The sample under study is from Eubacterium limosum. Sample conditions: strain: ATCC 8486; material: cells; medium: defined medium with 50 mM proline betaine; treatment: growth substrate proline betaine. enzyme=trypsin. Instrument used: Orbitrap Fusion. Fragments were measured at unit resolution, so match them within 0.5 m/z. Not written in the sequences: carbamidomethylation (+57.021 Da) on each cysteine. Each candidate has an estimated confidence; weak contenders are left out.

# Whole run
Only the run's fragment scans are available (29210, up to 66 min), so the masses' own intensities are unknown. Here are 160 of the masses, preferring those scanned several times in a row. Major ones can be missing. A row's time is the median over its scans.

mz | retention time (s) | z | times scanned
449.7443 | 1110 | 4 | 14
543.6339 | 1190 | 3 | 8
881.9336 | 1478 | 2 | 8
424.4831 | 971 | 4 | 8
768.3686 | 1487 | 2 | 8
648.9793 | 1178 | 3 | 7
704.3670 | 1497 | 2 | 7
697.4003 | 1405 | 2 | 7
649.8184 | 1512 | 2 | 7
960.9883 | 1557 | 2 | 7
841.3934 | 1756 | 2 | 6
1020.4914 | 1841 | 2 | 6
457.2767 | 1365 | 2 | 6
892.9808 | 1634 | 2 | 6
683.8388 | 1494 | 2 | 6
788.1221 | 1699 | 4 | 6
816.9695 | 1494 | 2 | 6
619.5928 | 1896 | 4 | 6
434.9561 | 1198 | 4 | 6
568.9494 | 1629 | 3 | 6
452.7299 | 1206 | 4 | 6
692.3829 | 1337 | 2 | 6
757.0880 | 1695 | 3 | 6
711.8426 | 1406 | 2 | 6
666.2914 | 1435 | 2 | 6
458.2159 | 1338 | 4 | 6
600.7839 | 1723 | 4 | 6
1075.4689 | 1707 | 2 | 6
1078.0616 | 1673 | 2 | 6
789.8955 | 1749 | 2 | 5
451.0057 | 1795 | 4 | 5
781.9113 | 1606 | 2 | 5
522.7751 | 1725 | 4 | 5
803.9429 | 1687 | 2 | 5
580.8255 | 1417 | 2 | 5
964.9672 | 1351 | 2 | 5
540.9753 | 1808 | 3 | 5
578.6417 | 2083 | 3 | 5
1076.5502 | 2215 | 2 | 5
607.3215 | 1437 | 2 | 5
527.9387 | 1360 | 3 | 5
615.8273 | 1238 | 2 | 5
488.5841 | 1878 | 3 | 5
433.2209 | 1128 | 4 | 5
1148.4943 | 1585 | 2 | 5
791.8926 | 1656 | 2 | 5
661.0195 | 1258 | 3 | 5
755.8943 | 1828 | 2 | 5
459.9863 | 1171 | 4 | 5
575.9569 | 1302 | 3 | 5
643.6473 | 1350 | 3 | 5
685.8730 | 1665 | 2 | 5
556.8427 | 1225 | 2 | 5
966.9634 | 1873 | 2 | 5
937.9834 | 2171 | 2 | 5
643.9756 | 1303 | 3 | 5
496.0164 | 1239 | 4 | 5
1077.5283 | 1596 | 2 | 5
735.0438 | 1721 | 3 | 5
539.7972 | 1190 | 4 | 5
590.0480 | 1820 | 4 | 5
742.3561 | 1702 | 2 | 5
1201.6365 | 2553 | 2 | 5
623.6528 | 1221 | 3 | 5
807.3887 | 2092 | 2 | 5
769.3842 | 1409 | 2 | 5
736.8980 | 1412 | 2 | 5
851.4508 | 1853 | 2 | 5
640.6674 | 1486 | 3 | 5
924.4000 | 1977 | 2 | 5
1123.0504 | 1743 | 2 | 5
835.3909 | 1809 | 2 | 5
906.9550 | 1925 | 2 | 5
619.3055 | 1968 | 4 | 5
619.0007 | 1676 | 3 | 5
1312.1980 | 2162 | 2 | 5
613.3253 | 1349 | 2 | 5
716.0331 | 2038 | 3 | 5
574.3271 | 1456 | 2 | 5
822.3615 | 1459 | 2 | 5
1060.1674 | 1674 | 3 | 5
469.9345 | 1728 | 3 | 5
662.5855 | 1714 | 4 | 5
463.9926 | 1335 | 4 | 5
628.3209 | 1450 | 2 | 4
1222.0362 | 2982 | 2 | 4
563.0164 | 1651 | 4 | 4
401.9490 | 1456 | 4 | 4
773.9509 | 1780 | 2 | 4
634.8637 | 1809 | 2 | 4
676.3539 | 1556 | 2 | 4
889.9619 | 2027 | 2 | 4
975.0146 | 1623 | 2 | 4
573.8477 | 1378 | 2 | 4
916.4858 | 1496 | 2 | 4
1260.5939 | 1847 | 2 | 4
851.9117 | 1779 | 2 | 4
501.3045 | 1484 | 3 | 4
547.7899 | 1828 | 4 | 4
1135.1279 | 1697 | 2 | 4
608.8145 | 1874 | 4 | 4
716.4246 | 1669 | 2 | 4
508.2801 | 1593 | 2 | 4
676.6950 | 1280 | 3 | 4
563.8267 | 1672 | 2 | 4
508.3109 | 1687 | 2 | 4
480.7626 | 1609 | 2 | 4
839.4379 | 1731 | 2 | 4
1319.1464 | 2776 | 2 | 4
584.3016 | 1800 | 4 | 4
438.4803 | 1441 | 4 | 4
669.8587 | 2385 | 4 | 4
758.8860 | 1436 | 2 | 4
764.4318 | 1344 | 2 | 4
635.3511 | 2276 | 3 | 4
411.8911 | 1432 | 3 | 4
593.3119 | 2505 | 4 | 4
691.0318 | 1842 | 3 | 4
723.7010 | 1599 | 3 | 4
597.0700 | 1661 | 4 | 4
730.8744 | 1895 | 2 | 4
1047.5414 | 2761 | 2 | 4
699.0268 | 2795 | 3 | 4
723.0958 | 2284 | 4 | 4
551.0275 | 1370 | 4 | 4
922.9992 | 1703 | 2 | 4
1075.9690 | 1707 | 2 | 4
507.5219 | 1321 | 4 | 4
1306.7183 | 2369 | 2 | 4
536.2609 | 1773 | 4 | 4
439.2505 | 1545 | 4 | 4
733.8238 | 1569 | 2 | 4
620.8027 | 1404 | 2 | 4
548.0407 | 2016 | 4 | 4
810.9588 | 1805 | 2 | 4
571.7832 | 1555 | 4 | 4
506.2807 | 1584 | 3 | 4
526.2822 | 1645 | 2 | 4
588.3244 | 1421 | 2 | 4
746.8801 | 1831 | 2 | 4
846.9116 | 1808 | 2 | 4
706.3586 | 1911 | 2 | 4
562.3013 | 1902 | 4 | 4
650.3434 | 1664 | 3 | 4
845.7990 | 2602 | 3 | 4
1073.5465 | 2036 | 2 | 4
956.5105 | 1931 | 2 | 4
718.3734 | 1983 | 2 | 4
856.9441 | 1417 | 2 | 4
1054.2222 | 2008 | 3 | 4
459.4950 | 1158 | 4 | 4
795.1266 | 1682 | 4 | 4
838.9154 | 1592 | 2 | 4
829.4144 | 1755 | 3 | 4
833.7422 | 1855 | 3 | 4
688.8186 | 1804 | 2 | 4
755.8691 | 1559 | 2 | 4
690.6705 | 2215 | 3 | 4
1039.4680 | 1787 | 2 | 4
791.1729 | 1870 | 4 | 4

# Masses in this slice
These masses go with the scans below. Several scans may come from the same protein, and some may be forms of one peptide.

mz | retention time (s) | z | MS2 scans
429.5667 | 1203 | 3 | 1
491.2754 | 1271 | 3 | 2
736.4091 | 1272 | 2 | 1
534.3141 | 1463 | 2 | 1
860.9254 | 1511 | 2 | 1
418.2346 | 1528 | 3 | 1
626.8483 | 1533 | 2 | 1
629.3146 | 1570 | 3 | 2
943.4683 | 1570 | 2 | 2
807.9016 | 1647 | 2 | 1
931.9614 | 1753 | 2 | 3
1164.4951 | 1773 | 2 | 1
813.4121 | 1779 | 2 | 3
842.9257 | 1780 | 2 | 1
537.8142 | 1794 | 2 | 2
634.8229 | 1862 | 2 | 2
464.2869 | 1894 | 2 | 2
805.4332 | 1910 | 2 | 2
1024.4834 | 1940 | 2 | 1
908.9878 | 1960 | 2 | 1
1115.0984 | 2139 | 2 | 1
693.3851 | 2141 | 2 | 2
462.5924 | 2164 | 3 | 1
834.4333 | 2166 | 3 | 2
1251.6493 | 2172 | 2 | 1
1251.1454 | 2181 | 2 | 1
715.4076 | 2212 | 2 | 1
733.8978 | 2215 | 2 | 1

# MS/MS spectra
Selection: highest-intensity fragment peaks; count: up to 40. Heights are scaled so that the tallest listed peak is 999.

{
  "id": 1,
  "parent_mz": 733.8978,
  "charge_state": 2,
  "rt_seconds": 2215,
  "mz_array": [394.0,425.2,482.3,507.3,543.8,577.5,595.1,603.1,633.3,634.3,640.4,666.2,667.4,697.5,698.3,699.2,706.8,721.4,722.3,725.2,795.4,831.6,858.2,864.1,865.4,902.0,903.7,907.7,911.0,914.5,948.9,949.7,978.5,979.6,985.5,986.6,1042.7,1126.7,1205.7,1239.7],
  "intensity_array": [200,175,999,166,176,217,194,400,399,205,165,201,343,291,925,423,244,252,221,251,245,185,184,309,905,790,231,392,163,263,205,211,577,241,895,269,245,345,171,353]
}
Assignments: 425.2 is y3 +YDK | 482.3 is y4 +G | 666.2 is y6 +IA | 795.4 is y7 +E | 1126.7 is y10 +FAL | 1239.7 is y11 +L | 914.5 is b8 | 985.5 is b9 +A | 1042.7 is b10 +G | 1205.7 is b11 +Y | 725.2 is precursor-H2O++ | 986.6 is b9 M+1
Assignment: NILFALEIAGYDK
Est. probability: 0.99

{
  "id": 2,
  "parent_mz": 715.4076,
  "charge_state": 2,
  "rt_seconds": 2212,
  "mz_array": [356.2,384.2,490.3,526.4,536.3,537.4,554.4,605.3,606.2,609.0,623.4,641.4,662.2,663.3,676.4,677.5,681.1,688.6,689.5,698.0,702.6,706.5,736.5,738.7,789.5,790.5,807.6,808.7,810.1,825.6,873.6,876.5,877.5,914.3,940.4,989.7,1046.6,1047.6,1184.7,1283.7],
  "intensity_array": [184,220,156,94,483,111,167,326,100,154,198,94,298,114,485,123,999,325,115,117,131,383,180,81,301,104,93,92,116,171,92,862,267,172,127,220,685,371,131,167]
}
Assignments: 490.3 is y4 | 605.3 is y5 +D | 676.4 is y6 +A | 789.5 is y7 +I | 876.5 is y8 +S | 989.7 is y9 +L | 1046.6 is y10 +G | 609.0 is y12++ +GL | 384.2 is b5 | 554.4 is b7 +GL | 641.4 is b8 +S | 825.6 is b10 +IA | 1184.7 is b13 +DMI | 1283.7 is b14 +V | 536.3 is b7-H2O | 623.4 is b8-H2O | 736.5 is b9-H2O | 807.6 is b10-H2O | 356.2 is a5 | 706.5 is precursor-H2O++ | 537.4 is b7-H2O M+1 | 606.2 is y5 M+1 | 677.5 is y6 M+1 | 790.5 is y7 M+1 | 877.5 is y8 M+1 | 1047.6 is y10 M+1
Assignment: GGVGLGLSIADMIVK
Est. probability: 0.99

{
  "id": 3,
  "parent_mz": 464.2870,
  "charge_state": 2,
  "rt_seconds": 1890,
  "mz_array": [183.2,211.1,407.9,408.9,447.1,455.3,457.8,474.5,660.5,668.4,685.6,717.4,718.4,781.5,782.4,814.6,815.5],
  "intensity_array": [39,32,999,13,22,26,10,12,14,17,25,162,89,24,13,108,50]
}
Assignments: 660.5 is y5 | 717.4 is y6 +G | 814.6 is y7 +P | 407.9 is y7++ | 211.1 is b2 +LP | 668.4 is b6 | 781.5 is b7 +L | 183.2 is a2 | 455.3 is precursor-H2O++ | 718.4 is y6 M+1 | 782.4 is b7 M+1 | 815.5 is y7 M+1
Assignment: LPGWTLLK
Est. probability: 0.99

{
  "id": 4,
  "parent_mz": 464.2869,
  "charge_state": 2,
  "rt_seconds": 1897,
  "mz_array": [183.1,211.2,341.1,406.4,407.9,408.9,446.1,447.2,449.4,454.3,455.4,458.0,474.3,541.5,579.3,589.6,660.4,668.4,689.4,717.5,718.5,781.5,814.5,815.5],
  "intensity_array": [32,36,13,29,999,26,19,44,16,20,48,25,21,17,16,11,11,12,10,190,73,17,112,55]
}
The same precursor as scan 3 and at about the same time. Shared peaks include scan 3's b2, b6, b7, y6, y7 and y7++.
Assignments: 474.3 is y4 | 717.5 is y6 +GW | 814.5 is y7 +P | 407.9 is y7++ | 211.2 is b2 +LP | 668.4 is b6 | 781.5 is b7 +L | 183.1 is a2 | 455.4 is precursor-H2O++ | 718.5 is y6 M+1 | 815.5 is y7 M+1
Assignment: LPGWTLLK
Est. probability: 0.99

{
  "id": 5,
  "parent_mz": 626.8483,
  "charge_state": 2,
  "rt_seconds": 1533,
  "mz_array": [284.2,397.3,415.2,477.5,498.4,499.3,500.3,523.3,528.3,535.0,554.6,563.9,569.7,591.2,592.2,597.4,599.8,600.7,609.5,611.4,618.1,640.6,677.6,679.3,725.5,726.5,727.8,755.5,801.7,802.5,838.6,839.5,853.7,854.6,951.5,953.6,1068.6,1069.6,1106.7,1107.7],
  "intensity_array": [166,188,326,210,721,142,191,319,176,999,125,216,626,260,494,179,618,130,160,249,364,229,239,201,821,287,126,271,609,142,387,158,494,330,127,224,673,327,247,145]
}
Assignments: 284.2 is y2 +HK | 397.3 is y3 +I | 498.4 is y4 +T | 611.4 is y5 +I | 725.5 is y6 +N | 838.6 is y7 +I | 953.6 is y8 +D | 477.5 is y8++ | 1068.6 is y9 +D | 535.0 is y9++ | 415.2 is b4 | 528.3 is b5 +I | 755.5 is b7 +NI | 1106.7 is b10 +TIH | 951.5 is b9-H2O | 500.3 is a5 | 618.1 is precursor-H2O++ | 499.3 is y4 M+1 | 726.5 is y6 M+1 | 1069.6 is y9 M+1 | 1107.7 is b10 M+1
Assignment: ALDDINITIHK
Est. probability: 0.99

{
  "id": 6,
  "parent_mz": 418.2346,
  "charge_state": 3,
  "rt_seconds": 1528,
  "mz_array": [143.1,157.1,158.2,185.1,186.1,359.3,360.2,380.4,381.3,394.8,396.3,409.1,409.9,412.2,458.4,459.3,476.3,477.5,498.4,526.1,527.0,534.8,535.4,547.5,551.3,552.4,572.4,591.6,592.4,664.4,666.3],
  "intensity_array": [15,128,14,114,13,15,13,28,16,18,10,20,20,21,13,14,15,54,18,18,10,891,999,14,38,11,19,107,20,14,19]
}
Assignments: 477.5 is y8++ | 534.8 is y9++ +D | 591.6 is y10++ +L | 185.1 is b2 +AL | 157.1 is a2 | 412.2 is precursor-H2O+++
Assignment: ALDDINITIHK
Est. probability: 0.90

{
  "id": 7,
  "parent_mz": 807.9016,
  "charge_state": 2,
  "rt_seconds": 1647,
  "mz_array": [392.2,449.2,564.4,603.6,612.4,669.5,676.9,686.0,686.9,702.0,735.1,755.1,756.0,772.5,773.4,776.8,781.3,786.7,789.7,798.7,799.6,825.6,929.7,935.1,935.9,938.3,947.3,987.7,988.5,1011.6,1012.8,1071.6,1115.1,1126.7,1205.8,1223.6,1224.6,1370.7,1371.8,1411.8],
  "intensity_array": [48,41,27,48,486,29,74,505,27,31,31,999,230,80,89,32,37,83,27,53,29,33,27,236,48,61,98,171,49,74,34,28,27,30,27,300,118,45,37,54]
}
Assignments: 825.6 is y8 | 1011.6 is y10 +GE | 1223.6 is y12 +PD | 612.4 is y12++ | 1370.7 is y13 +F | 686.0 is y13++ | 392.2 is b3 +MIF | 1411.8 is b13 | 676.9 is y13-H2O++ | 1012.8 is y10 M+1 | 1224.6 is y12 M+1 | 1371.8 is y13 M+1
Assignment: MIFPDGENLTGHVGK
Est. probability: 0.99

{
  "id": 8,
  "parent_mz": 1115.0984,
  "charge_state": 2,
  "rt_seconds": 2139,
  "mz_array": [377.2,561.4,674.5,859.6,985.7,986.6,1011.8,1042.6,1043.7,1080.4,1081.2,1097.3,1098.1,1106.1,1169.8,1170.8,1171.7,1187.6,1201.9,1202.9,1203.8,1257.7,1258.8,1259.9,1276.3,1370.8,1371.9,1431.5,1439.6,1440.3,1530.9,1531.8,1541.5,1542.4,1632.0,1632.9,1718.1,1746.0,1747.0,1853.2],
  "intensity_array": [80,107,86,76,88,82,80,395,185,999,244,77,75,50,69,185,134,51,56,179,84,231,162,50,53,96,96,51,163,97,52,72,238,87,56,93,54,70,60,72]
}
Assignments: 377.2 is y3 +TTR | 561.4 is y5 +AI | 674.5 is y6 +L | 985.7 is y9 +PTL | 1042.6 is y10 +G | 1170.8 is y12 +GA | 1257.7 is y13 +S | 1370.8 is y14 +I | 1530.9 is y15 +C | 1632.0 is y16 +T | 1746.0 is y17 +N | 859.6 is b8 | 1187.6 is b12 | 1853.2 is b19 | 1169.8 is b12-H2O | 1106.1 is precursor-H2O++ | 1043.7 is y10 M+1 | 1171.7 is y12 M+1 | 1258.8 is y13 M+1 | 1371.9 is y14 M+1 | 1747.0 is y17 M+1
Assignment: ELGALNTCISGAGPTLLAITTR
Est. probability: 0.50
Other candidates: ELGALNTCISGAGPTILAITTR, 0.50

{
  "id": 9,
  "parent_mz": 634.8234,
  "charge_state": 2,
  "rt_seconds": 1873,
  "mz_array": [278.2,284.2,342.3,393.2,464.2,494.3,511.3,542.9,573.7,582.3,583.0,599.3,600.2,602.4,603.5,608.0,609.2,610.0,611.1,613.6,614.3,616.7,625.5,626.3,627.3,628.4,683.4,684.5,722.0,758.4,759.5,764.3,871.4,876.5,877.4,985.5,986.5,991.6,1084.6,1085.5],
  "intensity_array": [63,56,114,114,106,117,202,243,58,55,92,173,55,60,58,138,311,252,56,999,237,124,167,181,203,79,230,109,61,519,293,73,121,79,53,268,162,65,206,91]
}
Assignments: 278.2 is y2 +MK | 393.2 is y3 +D | 464.2 is y4 +A | 627.3 is y5 +Y | 758.4 is y6 +M | 871.4 is y7 +I | 985.5 is y8 +N | 1084.6 is y9 +V | 542.9 is y9++ | 599.3 is y10++ +L | 284.2 is b3 +ALV | 511.3 is b5 +NI | 876.5 is b8 +MYA | 991.6 is b9 +D | 494.3 is b5-NH3 | 614.3 is a6 | 628.4 is y5 M+1 | 759.5 is y6 M+1 | 877.4 is b8 M+1 | 986.5 is y8 M+1 | 1085.5 is y9 M+1
Assignment: ALVNIMYADMK
Est. probability: 0.99

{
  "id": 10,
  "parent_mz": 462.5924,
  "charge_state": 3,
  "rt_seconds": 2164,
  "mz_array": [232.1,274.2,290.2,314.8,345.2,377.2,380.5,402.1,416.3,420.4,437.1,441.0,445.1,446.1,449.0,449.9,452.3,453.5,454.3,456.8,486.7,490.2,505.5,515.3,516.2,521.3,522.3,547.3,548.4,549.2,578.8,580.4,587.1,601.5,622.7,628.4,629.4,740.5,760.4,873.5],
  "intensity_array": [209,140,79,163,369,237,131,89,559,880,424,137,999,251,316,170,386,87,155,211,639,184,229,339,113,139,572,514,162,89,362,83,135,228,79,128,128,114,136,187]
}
Assignments: 290.2 is y2 +DR | 377.2 is y3 +S | 490.2 is y4 +L | 547.3 is y5 +G | 274.2 is y5++ | 380.5 is y7++ +LV | 445.1 is y8++ +E | 622.7 is y11++ +ELL | 740.5 is b7 | 420.4 is b8++ +V | 449.0 is b9++ +G | 505.5 is b10++ +L | 629.4 is y6-NH3 | 456.8 is precursor-H2O+++ | 548.4 is y5 M+1
Assignment: AAELLELVGLSDR
Est. probability: 0.99

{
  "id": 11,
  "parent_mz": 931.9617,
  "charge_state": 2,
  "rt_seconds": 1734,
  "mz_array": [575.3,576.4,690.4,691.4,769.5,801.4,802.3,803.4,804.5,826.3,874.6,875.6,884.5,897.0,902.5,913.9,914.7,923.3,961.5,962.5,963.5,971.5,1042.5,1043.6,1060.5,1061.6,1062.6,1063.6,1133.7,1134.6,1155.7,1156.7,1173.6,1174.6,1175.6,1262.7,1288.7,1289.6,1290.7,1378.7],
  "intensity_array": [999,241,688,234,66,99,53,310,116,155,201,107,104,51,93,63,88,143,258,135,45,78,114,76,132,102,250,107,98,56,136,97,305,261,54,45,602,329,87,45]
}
Assignments: 575.3 is y5 | 690.4 is y6 +D | 803.4 is y7 +L | 874.6 is y8 +A | 961.5 is y9 +S | 1062.6 is y10 +T | 1133.7 is y11 +A | 1262.7 is y12 +E | 769.5 is y14++ +CD | 801.4 is b7 | 902.5 is b8 +T | 1060.5 is b10 +SA | 1173.6 is b11 +L | 1288.7 is b12 +D | 884.5 is b8-H2O | 971.5 is b9-H2O | 1042.5 is b10-H2O | 1155.7 is b11-H2O | 923.3 is precursor-H2O++ | 576.4 is y5 M+1 | 691.4 is y6 M+1 | 802.3 is b7 M+1 | 804.5 is y7 M+1 | 875.6 is y8 M+1 | 962.5 is y9 M+1 | 1043.6 is b10-H2O M+1 | 1061.6 is b10 M+1 | 1063.6 is y10 M+1 | 1134.6 is y11 M+1 | 1156.7 is b11-H2O M+1 | 1174.6 is b11 M+1 | 1289.6 is b12 M+1
Assignment: VLLCDEATSALDPTTTR
Est. probability: 0.99

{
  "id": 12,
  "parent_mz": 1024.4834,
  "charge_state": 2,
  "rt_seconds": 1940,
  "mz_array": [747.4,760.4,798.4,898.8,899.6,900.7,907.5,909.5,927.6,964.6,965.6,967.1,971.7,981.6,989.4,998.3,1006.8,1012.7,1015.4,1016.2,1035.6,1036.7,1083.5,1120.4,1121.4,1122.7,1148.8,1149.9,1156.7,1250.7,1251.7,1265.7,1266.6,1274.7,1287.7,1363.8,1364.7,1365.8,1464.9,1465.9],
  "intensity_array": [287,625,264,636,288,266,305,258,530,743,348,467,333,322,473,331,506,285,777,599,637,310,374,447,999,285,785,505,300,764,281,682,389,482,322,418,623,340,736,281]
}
Assignments: 747.4 is y6 | 1250.7 is y10 | 1363.8 is y11 +L | 1464.9 is y12 +T | 967.1 is y16++ | 798.4 is b7 | 927.6 is b8 +E | 909.5 is y15++ or b8-H2O | 1015.4 is precursor-H2O++ | 1251.7 is y10 M+1 | 1465.9 is y12 M+1
Assignment: DDESHTLEVFQQITTER
Est. probability: 0.90

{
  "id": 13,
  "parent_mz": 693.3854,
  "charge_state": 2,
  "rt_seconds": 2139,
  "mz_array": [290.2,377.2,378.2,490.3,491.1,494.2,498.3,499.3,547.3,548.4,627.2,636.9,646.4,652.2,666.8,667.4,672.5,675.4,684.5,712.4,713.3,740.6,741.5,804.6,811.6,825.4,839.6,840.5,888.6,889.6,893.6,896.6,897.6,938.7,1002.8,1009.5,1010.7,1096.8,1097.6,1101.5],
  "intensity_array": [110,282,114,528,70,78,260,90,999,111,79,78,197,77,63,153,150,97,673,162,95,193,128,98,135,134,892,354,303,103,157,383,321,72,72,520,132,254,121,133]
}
The same neutral mass as scan 10, in a different charge state and at about the same time. Recurring here: scan 10's b7, y2, y3, y4 and y5.
Assignments: 290.2 is y2 +DR | 377.2 is y3 +S | 490.3 is y4 +L | 547.3 is y5 +G | 646.4 is y6 +V | 888.6 is y8 +EL | 498.3 is b5 | 627.2 is b6 +E | 740.6 is b7 +L | 839.6 is b8 +V | 896.6 is b9 +G | 1009.5 is b10 +L | 811.6 is a8 | 1096.8 is b11 or y10-H2O | 684.5 is precursor-H2O++ | 491.1 is y4 M+1 | 499.3 is b5 M+1 | 548.4 is y5 M+1 | 840.5 is b8 M+1 | 889.6 is y8 M+1 | 1010.7 is b10 M+1
Assignment: AAELLELVGLSDR
Est. probability: 0.99

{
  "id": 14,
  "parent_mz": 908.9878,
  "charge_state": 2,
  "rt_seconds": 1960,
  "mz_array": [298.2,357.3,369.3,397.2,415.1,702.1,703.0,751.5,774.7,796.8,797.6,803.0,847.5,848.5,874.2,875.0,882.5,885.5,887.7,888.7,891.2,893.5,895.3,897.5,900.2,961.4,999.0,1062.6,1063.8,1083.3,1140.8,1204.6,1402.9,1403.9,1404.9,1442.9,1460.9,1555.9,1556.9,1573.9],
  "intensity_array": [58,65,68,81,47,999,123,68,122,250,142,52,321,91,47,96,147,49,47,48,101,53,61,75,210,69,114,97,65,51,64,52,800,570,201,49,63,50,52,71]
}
Assignments: 357.3 is y3 +LPK | 1062.6 is y10 | 1402.9 is y13 +PDQ | 702.1 is y13++ | 751.5 is y14++ +V | 415.1 is b4 | 1460.9 is b14 | 1573.9 is b15 +L | 298.2 is b3-H2O | 397.2 is b4-H2O | 882.5 is b9-NH3 | 1442.9 is b14-H2O | 1555.9 is b15-H2O | 900.2 is precursor-H2O++ | 1063.8 is y10 M+1 | 1403.9 is y13 M+1
Assignment: IDSVPDQGSTFTIVLPK
Est. probability: 0.90

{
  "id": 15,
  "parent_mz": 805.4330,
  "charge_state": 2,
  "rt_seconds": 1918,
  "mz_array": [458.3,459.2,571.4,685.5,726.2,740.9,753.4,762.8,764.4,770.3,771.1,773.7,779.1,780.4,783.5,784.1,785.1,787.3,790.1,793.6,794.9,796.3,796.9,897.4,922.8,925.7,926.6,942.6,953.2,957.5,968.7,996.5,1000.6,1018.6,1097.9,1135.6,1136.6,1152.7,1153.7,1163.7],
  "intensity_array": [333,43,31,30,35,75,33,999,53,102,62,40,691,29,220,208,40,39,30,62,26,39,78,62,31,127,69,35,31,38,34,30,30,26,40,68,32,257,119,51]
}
Assignments: 458.3 is y4 | 571.4 is y5 +I | 685.5 is y6 +N | 1000.6 is y9 +TDV | 1163.7 is y10 +Y | 1152.7 is b10 | 1135.6 is b10-NH3 | 459.2 is y4 M+1 | 1136.6 is b10-NH3 M+1 | 1153.7 is b10 M+1
Assignment: GIYIYTDVNIPVSR
Est. probability: 0.90

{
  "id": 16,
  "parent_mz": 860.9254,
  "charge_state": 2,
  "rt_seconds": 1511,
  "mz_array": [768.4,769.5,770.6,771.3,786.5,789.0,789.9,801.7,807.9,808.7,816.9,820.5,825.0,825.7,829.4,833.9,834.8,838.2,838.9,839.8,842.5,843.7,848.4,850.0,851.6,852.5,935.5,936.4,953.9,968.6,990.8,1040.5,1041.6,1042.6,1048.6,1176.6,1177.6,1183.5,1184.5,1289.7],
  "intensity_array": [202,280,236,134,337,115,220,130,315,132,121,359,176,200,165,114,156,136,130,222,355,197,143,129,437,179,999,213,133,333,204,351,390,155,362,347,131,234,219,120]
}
Assignments: 935.5 is y9 | 1048.6 is y10 +L | 1176.6 is y11 +Q | 1289.7 is y12 +I | 786.5 is b7 | 769.5 is b7-NH3 | 768.4 is b7-H2O or y14++ | 851.6 is precursor-H2O++ | 936.4 is y9 M+1 | 1177.6 is y11 M+1
Assignment: GQM[Oxidation]VIQLPEDSTTASK
Est. probability: 0.90

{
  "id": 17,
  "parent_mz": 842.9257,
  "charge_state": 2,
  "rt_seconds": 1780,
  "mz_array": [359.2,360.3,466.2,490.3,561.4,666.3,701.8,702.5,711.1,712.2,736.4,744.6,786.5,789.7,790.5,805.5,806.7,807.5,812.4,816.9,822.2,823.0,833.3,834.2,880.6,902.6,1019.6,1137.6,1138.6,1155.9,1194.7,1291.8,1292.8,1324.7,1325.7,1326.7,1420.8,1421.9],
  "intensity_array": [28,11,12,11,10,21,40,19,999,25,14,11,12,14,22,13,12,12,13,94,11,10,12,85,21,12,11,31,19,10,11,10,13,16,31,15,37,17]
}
Assignments: 666.3 is y6 | 880.6 is y8 +TL | 1137.6 is y11 +GTV | 1420.8 is y14 +PGE | 711.1 is y14++ | 805.5 is b8 | 701.8 is y14-H2O++ | 834.2 is precursor-H2O++ | 1138.6 is y11 M+1 | 1421.9 is y14 M+1
Assignment: YTPGEGTVTLSLTMSK
Est. probability: 0.90

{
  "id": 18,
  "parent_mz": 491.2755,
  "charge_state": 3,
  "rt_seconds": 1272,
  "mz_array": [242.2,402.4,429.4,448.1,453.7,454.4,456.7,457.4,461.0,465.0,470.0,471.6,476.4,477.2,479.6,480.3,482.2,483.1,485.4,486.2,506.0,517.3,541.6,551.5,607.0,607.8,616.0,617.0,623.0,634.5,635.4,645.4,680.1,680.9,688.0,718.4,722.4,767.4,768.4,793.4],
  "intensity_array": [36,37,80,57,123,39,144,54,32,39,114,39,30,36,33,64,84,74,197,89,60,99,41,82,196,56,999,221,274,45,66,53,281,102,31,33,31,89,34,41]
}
Assignments: 402.4 is y3 +NIR | 517.3 is y4 +D | 645.4 is y5 +K | 429.4 is y7++ +VL | 551.5 is y9++ +DE | 616.0 is y10++ +E | 680.1 is y11++ +K | 453.7 is y11+++ | 242.2 is b2 +LK | 607.0 is y10-H2O++
Assignment: LKEDEVLKDNIR
Est. probability: 0.99

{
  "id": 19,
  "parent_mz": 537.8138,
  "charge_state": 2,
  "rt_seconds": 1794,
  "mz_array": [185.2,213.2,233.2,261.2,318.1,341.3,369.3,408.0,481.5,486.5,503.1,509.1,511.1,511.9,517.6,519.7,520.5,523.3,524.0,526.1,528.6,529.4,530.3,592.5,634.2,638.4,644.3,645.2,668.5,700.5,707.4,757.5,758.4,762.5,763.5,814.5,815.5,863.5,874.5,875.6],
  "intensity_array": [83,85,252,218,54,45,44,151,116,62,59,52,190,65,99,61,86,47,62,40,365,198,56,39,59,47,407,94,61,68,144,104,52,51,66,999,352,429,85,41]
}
Assignments: 757.5 is y7 | 814.5 is y8 +G | 408.0 is y8++ | 481.5 is y9++ +F | 261.2 is b2 +LF | 318.1 is b3 +G | 758.4 is b7 | 233.2 is a2 | 528.6 is precursor-H2O++
Assignment: LFGPTELGLK
Est. probability: 0.99

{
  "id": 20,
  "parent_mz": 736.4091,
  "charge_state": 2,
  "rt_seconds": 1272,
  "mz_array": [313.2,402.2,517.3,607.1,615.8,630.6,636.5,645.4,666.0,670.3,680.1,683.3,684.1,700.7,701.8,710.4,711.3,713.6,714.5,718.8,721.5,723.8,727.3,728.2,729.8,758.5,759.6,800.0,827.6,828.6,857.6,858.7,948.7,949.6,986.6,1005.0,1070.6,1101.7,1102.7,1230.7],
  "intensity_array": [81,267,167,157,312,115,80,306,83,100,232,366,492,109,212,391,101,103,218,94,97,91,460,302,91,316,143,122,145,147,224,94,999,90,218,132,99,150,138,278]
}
The same neutral mass as scan 18, at another charge and at about the same time. Shared peaks include that scan's y3, y4, y5, y10++ and y11++.
Assignments: 402.2 is y3 +NIR | 517.3 is y4 +D | 645.4 is y5 +K | 758.5 is y6 +L | 857.6 is y7 +V | 986.6 is y8 +E | 1101.7 is y9 +D | 1230.7 is y10 +E | 615.8 is y10++ | 680.1 is y11++ +K | 714.5 is b6 | 827.6 is b7 +L | 1070.6 is b9 +KD | 607.1 is y10-H2O++ | 727.3 is precursor-H2O++ | 759.6 is y6 M+1 | 858.7 is y7 M+1
Assignment: LKEDEVLKDNIR
Est. probability: 0.99

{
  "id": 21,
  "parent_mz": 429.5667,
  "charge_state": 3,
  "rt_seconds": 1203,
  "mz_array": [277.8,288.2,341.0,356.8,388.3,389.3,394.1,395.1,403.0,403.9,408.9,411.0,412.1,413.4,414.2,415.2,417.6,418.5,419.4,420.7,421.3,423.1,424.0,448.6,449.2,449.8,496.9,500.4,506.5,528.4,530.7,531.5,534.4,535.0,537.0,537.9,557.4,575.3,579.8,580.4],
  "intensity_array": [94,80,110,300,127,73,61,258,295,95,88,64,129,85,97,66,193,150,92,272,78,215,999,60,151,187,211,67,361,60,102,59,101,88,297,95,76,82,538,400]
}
Assignments: 356.8 is y6++ | 414.2 is y7++ +D | 449.8 is y8++ +A | 506.5 is y9++ +I | 579.8 is y10++ +F | 575.3 is b5 | 500.4 is b9++
Assignment: KFIADASHELR
Est. probability: 0.99

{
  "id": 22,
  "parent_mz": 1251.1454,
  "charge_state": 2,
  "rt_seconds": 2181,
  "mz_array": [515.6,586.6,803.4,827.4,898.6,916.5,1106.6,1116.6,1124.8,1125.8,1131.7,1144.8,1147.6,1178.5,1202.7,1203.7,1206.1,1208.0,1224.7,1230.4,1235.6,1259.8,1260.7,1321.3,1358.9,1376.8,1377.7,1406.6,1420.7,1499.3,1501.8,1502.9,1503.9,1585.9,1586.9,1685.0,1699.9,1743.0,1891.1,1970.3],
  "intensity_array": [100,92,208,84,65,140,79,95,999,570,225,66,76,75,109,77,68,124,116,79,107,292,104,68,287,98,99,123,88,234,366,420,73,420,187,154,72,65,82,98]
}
Assignments: 515.6 is y5 | 586.6 is y6 +A | 803.4 is y8 +CG | 1131.7 is y11 +NTL | 1202.7 is y12 +A | 1259.8 is y13 +G | 1358.9 is y14 +V | 1585.9 is y17 +GGL | 1685.0 is y18 +V | 1224.7 is b14-H2O | 916.5 is b10 or y9 | 1203.7 is y12 M+1 | 1260.7 is y13 M+1 | 1586.9 is y17 M+1
Assignment: GLGSSAACIVGGLVGANTLCGAPLTGK
Est. probability: 0.90

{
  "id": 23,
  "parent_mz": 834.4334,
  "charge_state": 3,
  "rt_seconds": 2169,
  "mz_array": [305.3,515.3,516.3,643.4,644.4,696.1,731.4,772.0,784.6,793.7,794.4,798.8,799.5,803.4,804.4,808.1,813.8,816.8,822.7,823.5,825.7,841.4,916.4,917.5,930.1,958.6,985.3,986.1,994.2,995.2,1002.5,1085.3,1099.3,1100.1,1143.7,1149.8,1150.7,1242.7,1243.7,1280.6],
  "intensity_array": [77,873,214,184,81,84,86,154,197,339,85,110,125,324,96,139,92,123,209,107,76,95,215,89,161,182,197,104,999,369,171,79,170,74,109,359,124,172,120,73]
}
Assignments: 305.3 is y3 +TGK | 515.3 is y5 +PL | 643.4 is y7 +GA | 803.4 is y8 +C | 1143.7 is b13 | 1242.7 is b14 +V | 930.1 is b20++ | 958.6 is b21++ +G | 994.2 is b22++ +A | 1099.3 is b24++ +PL | 1149.8 is b25++ +T | 1085.3 is y23-H2O++ | 985.3 is b22-H2O++ | 1002.5 is a12 | 784.6 is y17-H2O++ or b18-H2O++ | 793.7 is y17++ or b18++ | 916.4 is y9 or b10 | 516.3 is y5 M+1 | 644.4 is y7 M+1 | 804.4 is y8 M+1 | 1243.7 is b14 M+1
Assignment: GLGSSAACIVGGLVGANTLCGAPLTGK
Est. probability: 0.90

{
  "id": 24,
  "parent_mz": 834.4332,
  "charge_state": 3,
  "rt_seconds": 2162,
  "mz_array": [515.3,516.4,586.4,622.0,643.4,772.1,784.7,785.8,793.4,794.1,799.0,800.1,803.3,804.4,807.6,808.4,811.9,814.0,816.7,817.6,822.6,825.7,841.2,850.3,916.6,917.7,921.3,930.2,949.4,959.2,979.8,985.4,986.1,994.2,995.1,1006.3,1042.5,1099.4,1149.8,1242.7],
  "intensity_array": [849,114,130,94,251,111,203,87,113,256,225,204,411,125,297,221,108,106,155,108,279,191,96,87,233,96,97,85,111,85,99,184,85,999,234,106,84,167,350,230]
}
The same precursor as scan 23 and at about the same time. The peaks in common include scan 23's b14, b20++, b22++, b24++, b25++, y5, y7 and y8.
Assignments: 515.3 is y5 | 586.4 is y6 +A | 643.4 is y7 +G | 803.3 is y8 +C | 979.8 is y20++ | 1242.7 is b14 | 850.3 is b19++ | 930.2 is b20++ +C | 994.2 is b22++ +GA | 1042.5 is b23++ +P | 1099.4 is b24++ +L | 1149.8 is b25++ +T | 841.2 is b19-H2O++ | 784.7 is b18-H2O++ or y17-H2O++ | 793.4 is b18++ or y17++ | 916.6 is y9 or b10 | 516.4 is y5 M+1 | 804.4 is y8 M+1
Assignment: GLGSSAACIVGGLVGANTLCGAPLTGK
Est. probability: 0.90

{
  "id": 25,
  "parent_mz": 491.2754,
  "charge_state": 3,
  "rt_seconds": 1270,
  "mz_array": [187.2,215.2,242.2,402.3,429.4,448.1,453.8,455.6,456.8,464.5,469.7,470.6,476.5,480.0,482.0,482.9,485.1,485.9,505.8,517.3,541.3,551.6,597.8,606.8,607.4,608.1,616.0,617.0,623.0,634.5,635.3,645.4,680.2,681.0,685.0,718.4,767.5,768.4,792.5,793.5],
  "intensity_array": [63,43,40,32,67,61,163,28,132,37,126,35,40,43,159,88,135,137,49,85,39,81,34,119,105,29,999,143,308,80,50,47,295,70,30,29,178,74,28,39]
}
The same precursor as scan 18 and at about the same time. Shared peaks include scan 18's y3, y4, y5, y7++, y9++, y10++, y11++ and y11+++.
Assignments: 402.3 is y3 +NIR | 517.3 is y4 +D | 645.4 is y5 +K | 429.4 is y7++ +VL | 551.6 is y9++ +DE | 616.0 is y10++ +E | 680.2 is y11++ +K | 453.8 is y11+++ | 242.2 is b2 +LK | 606.8 is y10-H2O++ | 469.7 is b8-H2O++ or b8-NH3++
Assignment: LKEDEVLKDNIR
Est. probability: 0.99

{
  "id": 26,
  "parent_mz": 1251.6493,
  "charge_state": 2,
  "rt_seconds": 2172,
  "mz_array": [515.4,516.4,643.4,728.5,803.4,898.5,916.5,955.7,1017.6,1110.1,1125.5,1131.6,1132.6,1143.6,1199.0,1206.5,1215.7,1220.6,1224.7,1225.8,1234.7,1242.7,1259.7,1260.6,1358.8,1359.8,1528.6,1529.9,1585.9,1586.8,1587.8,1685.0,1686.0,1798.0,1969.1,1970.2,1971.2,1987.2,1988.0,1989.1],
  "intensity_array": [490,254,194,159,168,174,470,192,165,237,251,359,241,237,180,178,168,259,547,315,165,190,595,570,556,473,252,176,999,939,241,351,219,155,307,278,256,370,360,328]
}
Assignments: 515.4 is y5 | 643.4 is y7 +GA | 803.4 is y8 +C | 1017.6 is y10 +TL | 1131.6 is y11 +N | 1259.7 is y13 +GA | 1358.8 is y14 +V | 1528.6 is y16 +GL | 1585.9 is y17 +G | 1685.0 is y18 +V | 1798.0 is y19 +I | 1143.6 is b13 | 1987.2 is b22 | 955.7 is b11-H2O | 1125.5 is b13-H2O | 1224.7 is b14-H2O | 1969.1 is b22-H2O | 898.5 is b10-H2O or y9-H2O | 916.5 is b10 or y9 | 1132.6 is y11 M+1 | 1225.8 is b14-H2O M+1 | 1260.6 is y13 M+1 | 1359.8 is y14 M+1 | 1586.8 is y17 M+1 | 1686.0 is y18 M+1 | 1970.2 is b22-H2O M+1 | 1988.0 is b22 M+1
Assignment: GLGSSAACIVGGLVGANTLCGAPLTGK isolated at M+1
Est. probability: 0.90

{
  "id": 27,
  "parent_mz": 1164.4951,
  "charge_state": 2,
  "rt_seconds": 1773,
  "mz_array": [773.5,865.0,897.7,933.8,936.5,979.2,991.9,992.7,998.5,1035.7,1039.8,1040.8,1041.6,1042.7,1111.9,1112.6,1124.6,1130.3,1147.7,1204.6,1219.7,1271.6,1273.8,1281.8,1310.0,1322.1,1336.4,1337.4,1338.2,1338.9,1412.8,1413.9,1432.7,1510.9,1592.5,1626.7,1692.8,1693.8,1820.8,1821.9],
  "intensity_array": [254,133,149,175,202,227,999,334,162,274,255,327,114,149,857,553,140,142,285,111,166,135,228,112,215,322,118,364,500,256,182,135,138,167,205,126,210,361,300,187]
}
Assignments: 773.5 is y9 | 936.5 is y10 +Y | 1124.6 is y12 +ST | 1271.6 is y13 +F | 1692.8 is y16 +TCC | 1820.8 is y17 +Q | 1204.6 is b9 | 1626.7 is b13 | 1821.9 is y17 M+1
Assignment: YCAIQTCCFSTYAEGGGGLGR
Est. probability: 0.90

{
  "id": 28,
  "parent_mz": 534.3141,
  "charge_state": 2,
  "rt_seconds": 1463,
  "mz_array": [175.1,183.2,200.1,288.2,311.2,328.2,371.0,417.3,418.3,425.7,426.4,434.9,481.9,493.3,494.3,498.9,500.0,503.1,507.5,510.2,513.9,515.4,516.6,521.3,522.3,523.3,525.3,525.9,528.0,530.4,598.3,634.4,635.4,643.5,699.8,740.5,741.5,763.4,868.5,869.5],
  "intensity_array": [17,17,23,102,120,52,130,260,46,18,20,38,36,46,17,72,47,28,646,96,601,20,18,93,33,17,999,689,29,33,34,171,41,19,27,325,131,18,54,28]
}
Assignments: 175.1 is y1 +R | 288.2 is y2 +I | 417.3 is y3 +E | 530.4 is y4 +I | 740.5 is y6 +PI | 371.0 is y6++ | 868.5 is y7 +Q | 434.9 is y7++ | 200.1 is b2 +QA | 328.2 is b3 +Q | 183.2 is b2-NH3 | 311.2 is b3-NH3 | 521.3 is b5-NH3 | 634.4 is b6-NH3 | 763.4 is b7-NH3 | 525.3 is precursor-H2O++ | 418.3 is y3 M+1 | 522.3 is b5-NH3 M+1 | 635.4 is b6-NH3 M+1 | 741.5 is y6 M+1 | 869.5 is y7 M+1
Assignment: QAQPIIEIR
Est. probability: 0.99

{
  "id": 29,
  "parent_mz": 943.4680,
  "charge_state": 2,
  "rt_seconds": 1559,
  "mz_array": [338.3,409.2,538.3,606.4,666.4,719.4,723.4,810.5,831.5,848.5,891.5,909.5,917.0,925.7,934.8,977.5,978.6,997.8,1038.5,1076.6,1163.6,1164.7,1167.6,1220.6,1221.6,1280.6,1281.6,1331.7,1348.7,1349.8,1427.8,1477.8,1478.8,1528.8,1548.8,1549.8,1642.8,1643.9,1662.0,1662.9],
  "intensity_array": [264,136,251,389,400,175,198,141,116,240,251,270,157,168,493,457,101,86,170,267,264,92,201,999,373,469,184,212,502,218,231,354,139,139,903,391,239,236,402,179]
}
Assignments: 606.4 is y5 | 719.4 is y6 +I | 848.5 is y7 +E | 977.5 is y8 +E | 1076.6 is y9 +V | 1163.6 is y10 +S | 1220.6 is y11 +G | 1348.7 is y12 +Q | 1477.8 is y13 +E | 1548.8 is y14 +A | 1662.0 is y15 +I | 338.3 is b3 +SHI | 409.2 is b4 +A | 538.3 is b5 +E | 666.4 is b6 +Q | 723.4 is b7 +G | 810.5 is b8 +S | 909.5 is b9 +V | 1038.5 is b10 +E | 1167.6 is b11 +E | 1280.6 is b12 +I | 1427.8 is b13 +F | 1528.8 is b14 +T | 1642.8 is b15 +N | 1331.7 is y12-NH3 | 891.5 is b9-H2O | 831.5 is y7-NH3 or y15++ | 934.8 is precursor-H2O++ | 978.6 is y8 M+1 | 1164.7 is y10 M+1 | 1221.6 is y11 M+1 | 1281.6 is b12 M+1 | 1349.8 is y12 M+1 | 1478.8 is y13 M+1 | 1549.8 is y14 M+1 | 1662.9 is y15 M+1
Assignment: SHIAEQGSVEEIFTNPK
Est. probability: 0.99

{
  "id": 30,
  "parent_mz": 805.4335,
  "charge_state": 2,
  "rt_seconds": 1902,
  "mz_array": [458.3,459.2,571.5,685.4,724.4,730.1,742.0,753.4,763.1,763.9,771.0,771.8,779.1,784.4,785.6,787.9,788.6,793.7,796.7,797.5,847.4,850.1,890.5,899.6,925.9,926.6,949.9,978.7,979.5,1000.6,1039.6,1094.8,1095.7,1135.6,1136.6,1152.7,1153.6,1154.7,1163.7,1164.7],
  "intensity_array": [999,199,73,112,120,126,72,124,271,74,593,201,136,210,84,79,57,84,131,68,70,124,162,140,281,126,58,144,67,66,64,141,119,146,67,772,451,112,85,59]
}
Same precursor as scan 15 and at about the same time. The peaks in common include that scan's b10, y4, y5, y6, y9 and y10.
Assignments: 458.3 is y4 | 571.5 is y5 +I | 685.4 is y6 +N | 784.4 is y7 +V | 899.6 is y8 +D | 1000.6 is y9 +T | 1163.7 is y10 +Y | 1039.6 is b9 | 1152.7 is b10 +I | 1135.6 is b10-NH3 | 796.7 is precursor-H2O++ | 459.2 is y4 M+1 | 785.6 is y7 M+1 | 1136.6 is b10-NH3 M+1 | 1153.6 is b10 M+1 | 1164.7 is y10 M+1
Assignment: GIYIYTDVNIPVSR
Est. probability: 0.99

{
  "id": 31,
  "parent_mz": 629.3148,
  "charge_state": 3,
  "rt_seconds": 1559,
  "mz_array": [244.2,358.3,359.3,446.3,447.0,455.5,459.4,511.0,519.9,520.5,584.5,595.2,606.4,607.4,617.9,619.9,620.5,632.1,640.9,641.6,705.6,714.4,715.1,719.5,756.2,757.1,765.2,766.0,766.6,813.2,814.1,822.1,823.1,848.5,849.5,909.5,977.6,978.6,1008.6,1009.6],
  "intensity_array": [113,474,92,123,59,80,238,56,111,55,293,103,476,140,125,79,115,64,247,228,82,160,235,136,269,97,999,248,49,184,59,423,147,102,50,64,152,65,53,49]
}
Same neutral mass as scan 29, in a different charge state and at about the same time. Shared peaks include scan 29's b9, y5, y6, y7 and y8.
Assignments: 244.2 is y2 +PK | 358.3 is y3 +N | 459.4 is y4 +T | 606.4 is y5 +F | 719.5 is y6 +I | 848.5 is y7 +E | 977.6 is y8 +E | 909.5 is b9 | 455.5 is b9++ | 519.9 is b10++ +E | 584.5 is b11++ +E | 640.9 is b12++ +I | 714.4 is b13++ +F | 765.2 is b14++ +T | 822.1 is b15++ +N | 446.3 is b9-H2O++ | 511.0 is b10-H2O++ | 705.6 is b13-H2O++ | 756.2 is b14-H2O++ | 813.2 is b15-H2O++ | 359.3 is y3 M+1 | 607.4 is y5 M+1 | 849.5 is y7 M+1 | 978.6 is y8 M+1
Assignment: SHIAEQGSVEEIFTNPK
Est. probability: 0.90

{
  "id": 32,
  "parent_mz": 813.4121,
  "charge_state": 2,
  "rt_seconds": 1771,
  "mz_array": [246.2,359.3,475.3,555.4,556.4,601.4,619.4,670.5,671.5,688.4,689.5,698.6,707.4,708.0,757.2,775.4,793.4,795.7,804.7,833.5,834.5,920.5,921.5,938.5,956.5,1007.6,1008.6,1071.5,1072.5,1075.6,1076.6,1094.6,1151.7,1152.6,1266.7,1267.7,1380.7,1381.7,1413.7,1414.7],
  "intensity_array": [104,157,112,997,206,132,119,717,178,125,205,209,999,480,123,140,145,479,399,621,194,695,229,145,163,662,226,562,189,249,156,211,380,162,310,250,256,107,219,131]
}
Assignments: 246.2 is y2 +AR | 359.3 is y3 +I | 555.4 is y5 +PV | 670.5 is y6 +D | 833.5 is y7 +Y | 920.5 is y8 +S | 1007.6 is y9 +S | 1094.6 is y10 +S | 1151.7 is y11 +G | 1266.7 is y12 +D | 1413.7 is y13 +F | 707.4 is y13++ | 757.2 is y14++ +V | 475.3 is b4 | 619.4 is b6 +GS | 793.4 is b8 +SS | 956.5 is b9 +Y | 1071.5 is b10 +D | 1267.7 is b12 +PV | 1380.7 is b13 +I | 698.6 is y13-H2O++ | 601.4 is b6-H2O | 688.4 is b7-H2O | 775.4 is b8-H2O | 938.5 is b9-H2O | 804.7 is precursor-H2O++ | 556.4 is y5 M+1 | 671.5 is y6 M+1 | 834.5 is y7 M+1 | 921.5 is y8 M+1 | 1008.6 is y9 M+1 | 1072.5 is b10 M+1 | 1152.6 is y11 M+1 | 1381.7 is b13 M+1 | 1414.7 is y13 M+1
Assignment: IVFDGSSSYDPVIAR
Est. probability: 0.99

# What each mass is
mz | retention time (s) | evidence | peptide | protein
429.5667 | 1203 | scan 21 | KFIADASHELR | histidine kinase (A0AAC9QWB8)
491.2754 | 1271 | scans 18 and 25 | LKEDEVLKDNIR | histidine kinase (A0AAC9QWB8)
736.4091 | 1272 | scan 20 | LKEDEVLKDNIR | histidine kinase (A0AAC9QWB8)
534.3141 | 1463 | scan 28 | QAQPIIEIR | ABC transporter (A0AAC9QV92)
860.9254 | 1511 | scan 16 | GQM[Oxidation]VIQLPEDSTTASK | ABC transporter (A0AAC9QV92)
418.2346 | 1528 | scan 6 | ALDDINITIHK | ABC transporter (A0AAC9QV92)
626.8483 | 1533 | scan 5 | ALDDINITIHK | ABC transporter (A0AAC9QV92)
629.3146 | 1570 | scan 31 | SHIAEQGSVEEIFTNPK | ABC transporter (A0AAC9QV92)
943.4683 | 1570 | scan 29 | SHIAEQGSVEEIFTNPK | ABC transporter (A0AAC9QV92)
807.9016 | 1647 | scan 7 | MIFPDGENLTGHVGK | ABC transporter (A0AAC9QV92)
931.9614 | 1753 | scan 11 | VLLCDEATSALDPTTTR | ABC transporter (A0AAC9QV92)
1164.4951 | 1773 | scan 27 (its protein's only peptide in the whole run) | YCAIQTCCFSTYAEGGGGLGR | cobS (rests on one peptide)
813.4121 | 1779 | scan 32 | IVFDGSSSYDPVIAR | ABC transporter (A0AAC9QV92)
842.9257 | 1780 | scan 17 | YTPGEGTVTLSLTMSK | histidine kinase (A0AAC9QWB8)
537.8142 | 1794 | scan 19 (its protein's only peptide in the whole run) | LFGPTELGLK | Uncharacterized protein (A0AAC9QTY7) (rests on one peptide)
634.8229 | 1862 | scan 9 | ALVNIMYADMK | ABC transporter (A0AAC9QV92)
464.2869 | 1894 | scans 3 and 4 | LPGWTLLK | thrB
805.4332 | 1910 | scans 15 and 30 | GIYIYTDVNIPVSR | thrB
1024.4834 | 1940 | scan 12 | DDESHTLEVFQQITTER | histidine kinase (A0AAC9QWB8)
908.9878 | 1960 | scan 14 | IDSVPDQGSTFTIVLPK | histidine kinase (A0AAC9QWB8)
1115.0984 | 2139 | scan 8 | ELGALNTCISGAGPTLLAITTR (I or L uncertain) | thrB
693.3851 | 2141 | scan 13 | AAELLELVGLSDR | ABC transporter (A0AAC9QV92)
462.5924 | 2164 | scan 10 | AAELLELVGLSDR | ABC transporter (A0AAC9QV92)
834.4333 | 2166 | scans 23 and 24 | GLGSSAACIVGGLVGANTLCGAPLTGK | thrB
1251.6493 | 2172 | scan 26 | GLGSSAACIVGGLVGANTLCGAPLTGK isolated at M+1 | thrB
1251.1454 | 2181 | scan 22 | GLGSSAACIVGGLVGANTLCGAPLTGK | thrB
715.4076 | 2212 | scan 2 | GGVGLGLSIADMIVK | histidine kinase (A0AAC9QWB8)
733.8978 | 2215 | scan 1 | NILFALEIAGYDK | ABC transporter (A0AAC9QV92)

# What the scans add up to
- Scans 1, 5, 6, 7, 9, 10, 11, 13, 16, 28, 29, 31 and 32: 10 peptides of ABC transporter (B2M23_12510, A0AAC9QV92). These scans cover residues 8-16, 31-41, 113-125, 132-144, 172-188, 228-244, 251-265, 270-284, 291-301 and 309-324 of its 344 residues.
- Scans 2, 12, 14, 17, 18, 20, 21 and 25: 6 peptides of histidine kinase (B2M23_15585, A0AAC9QWB8). These scans cover residues 134-150, 195-205, 220-231, 323-338, 376-390 and 398-414 of its 418 residues.
- Scans 3, 4, 8, 15, 22, 23, 24, 26 and 30: 4 peptides of Homoserine kinase (thrB, A0AAC9W3D2). These scans cover residues 73-113, 238-259 and 276-283 of its 297 residues.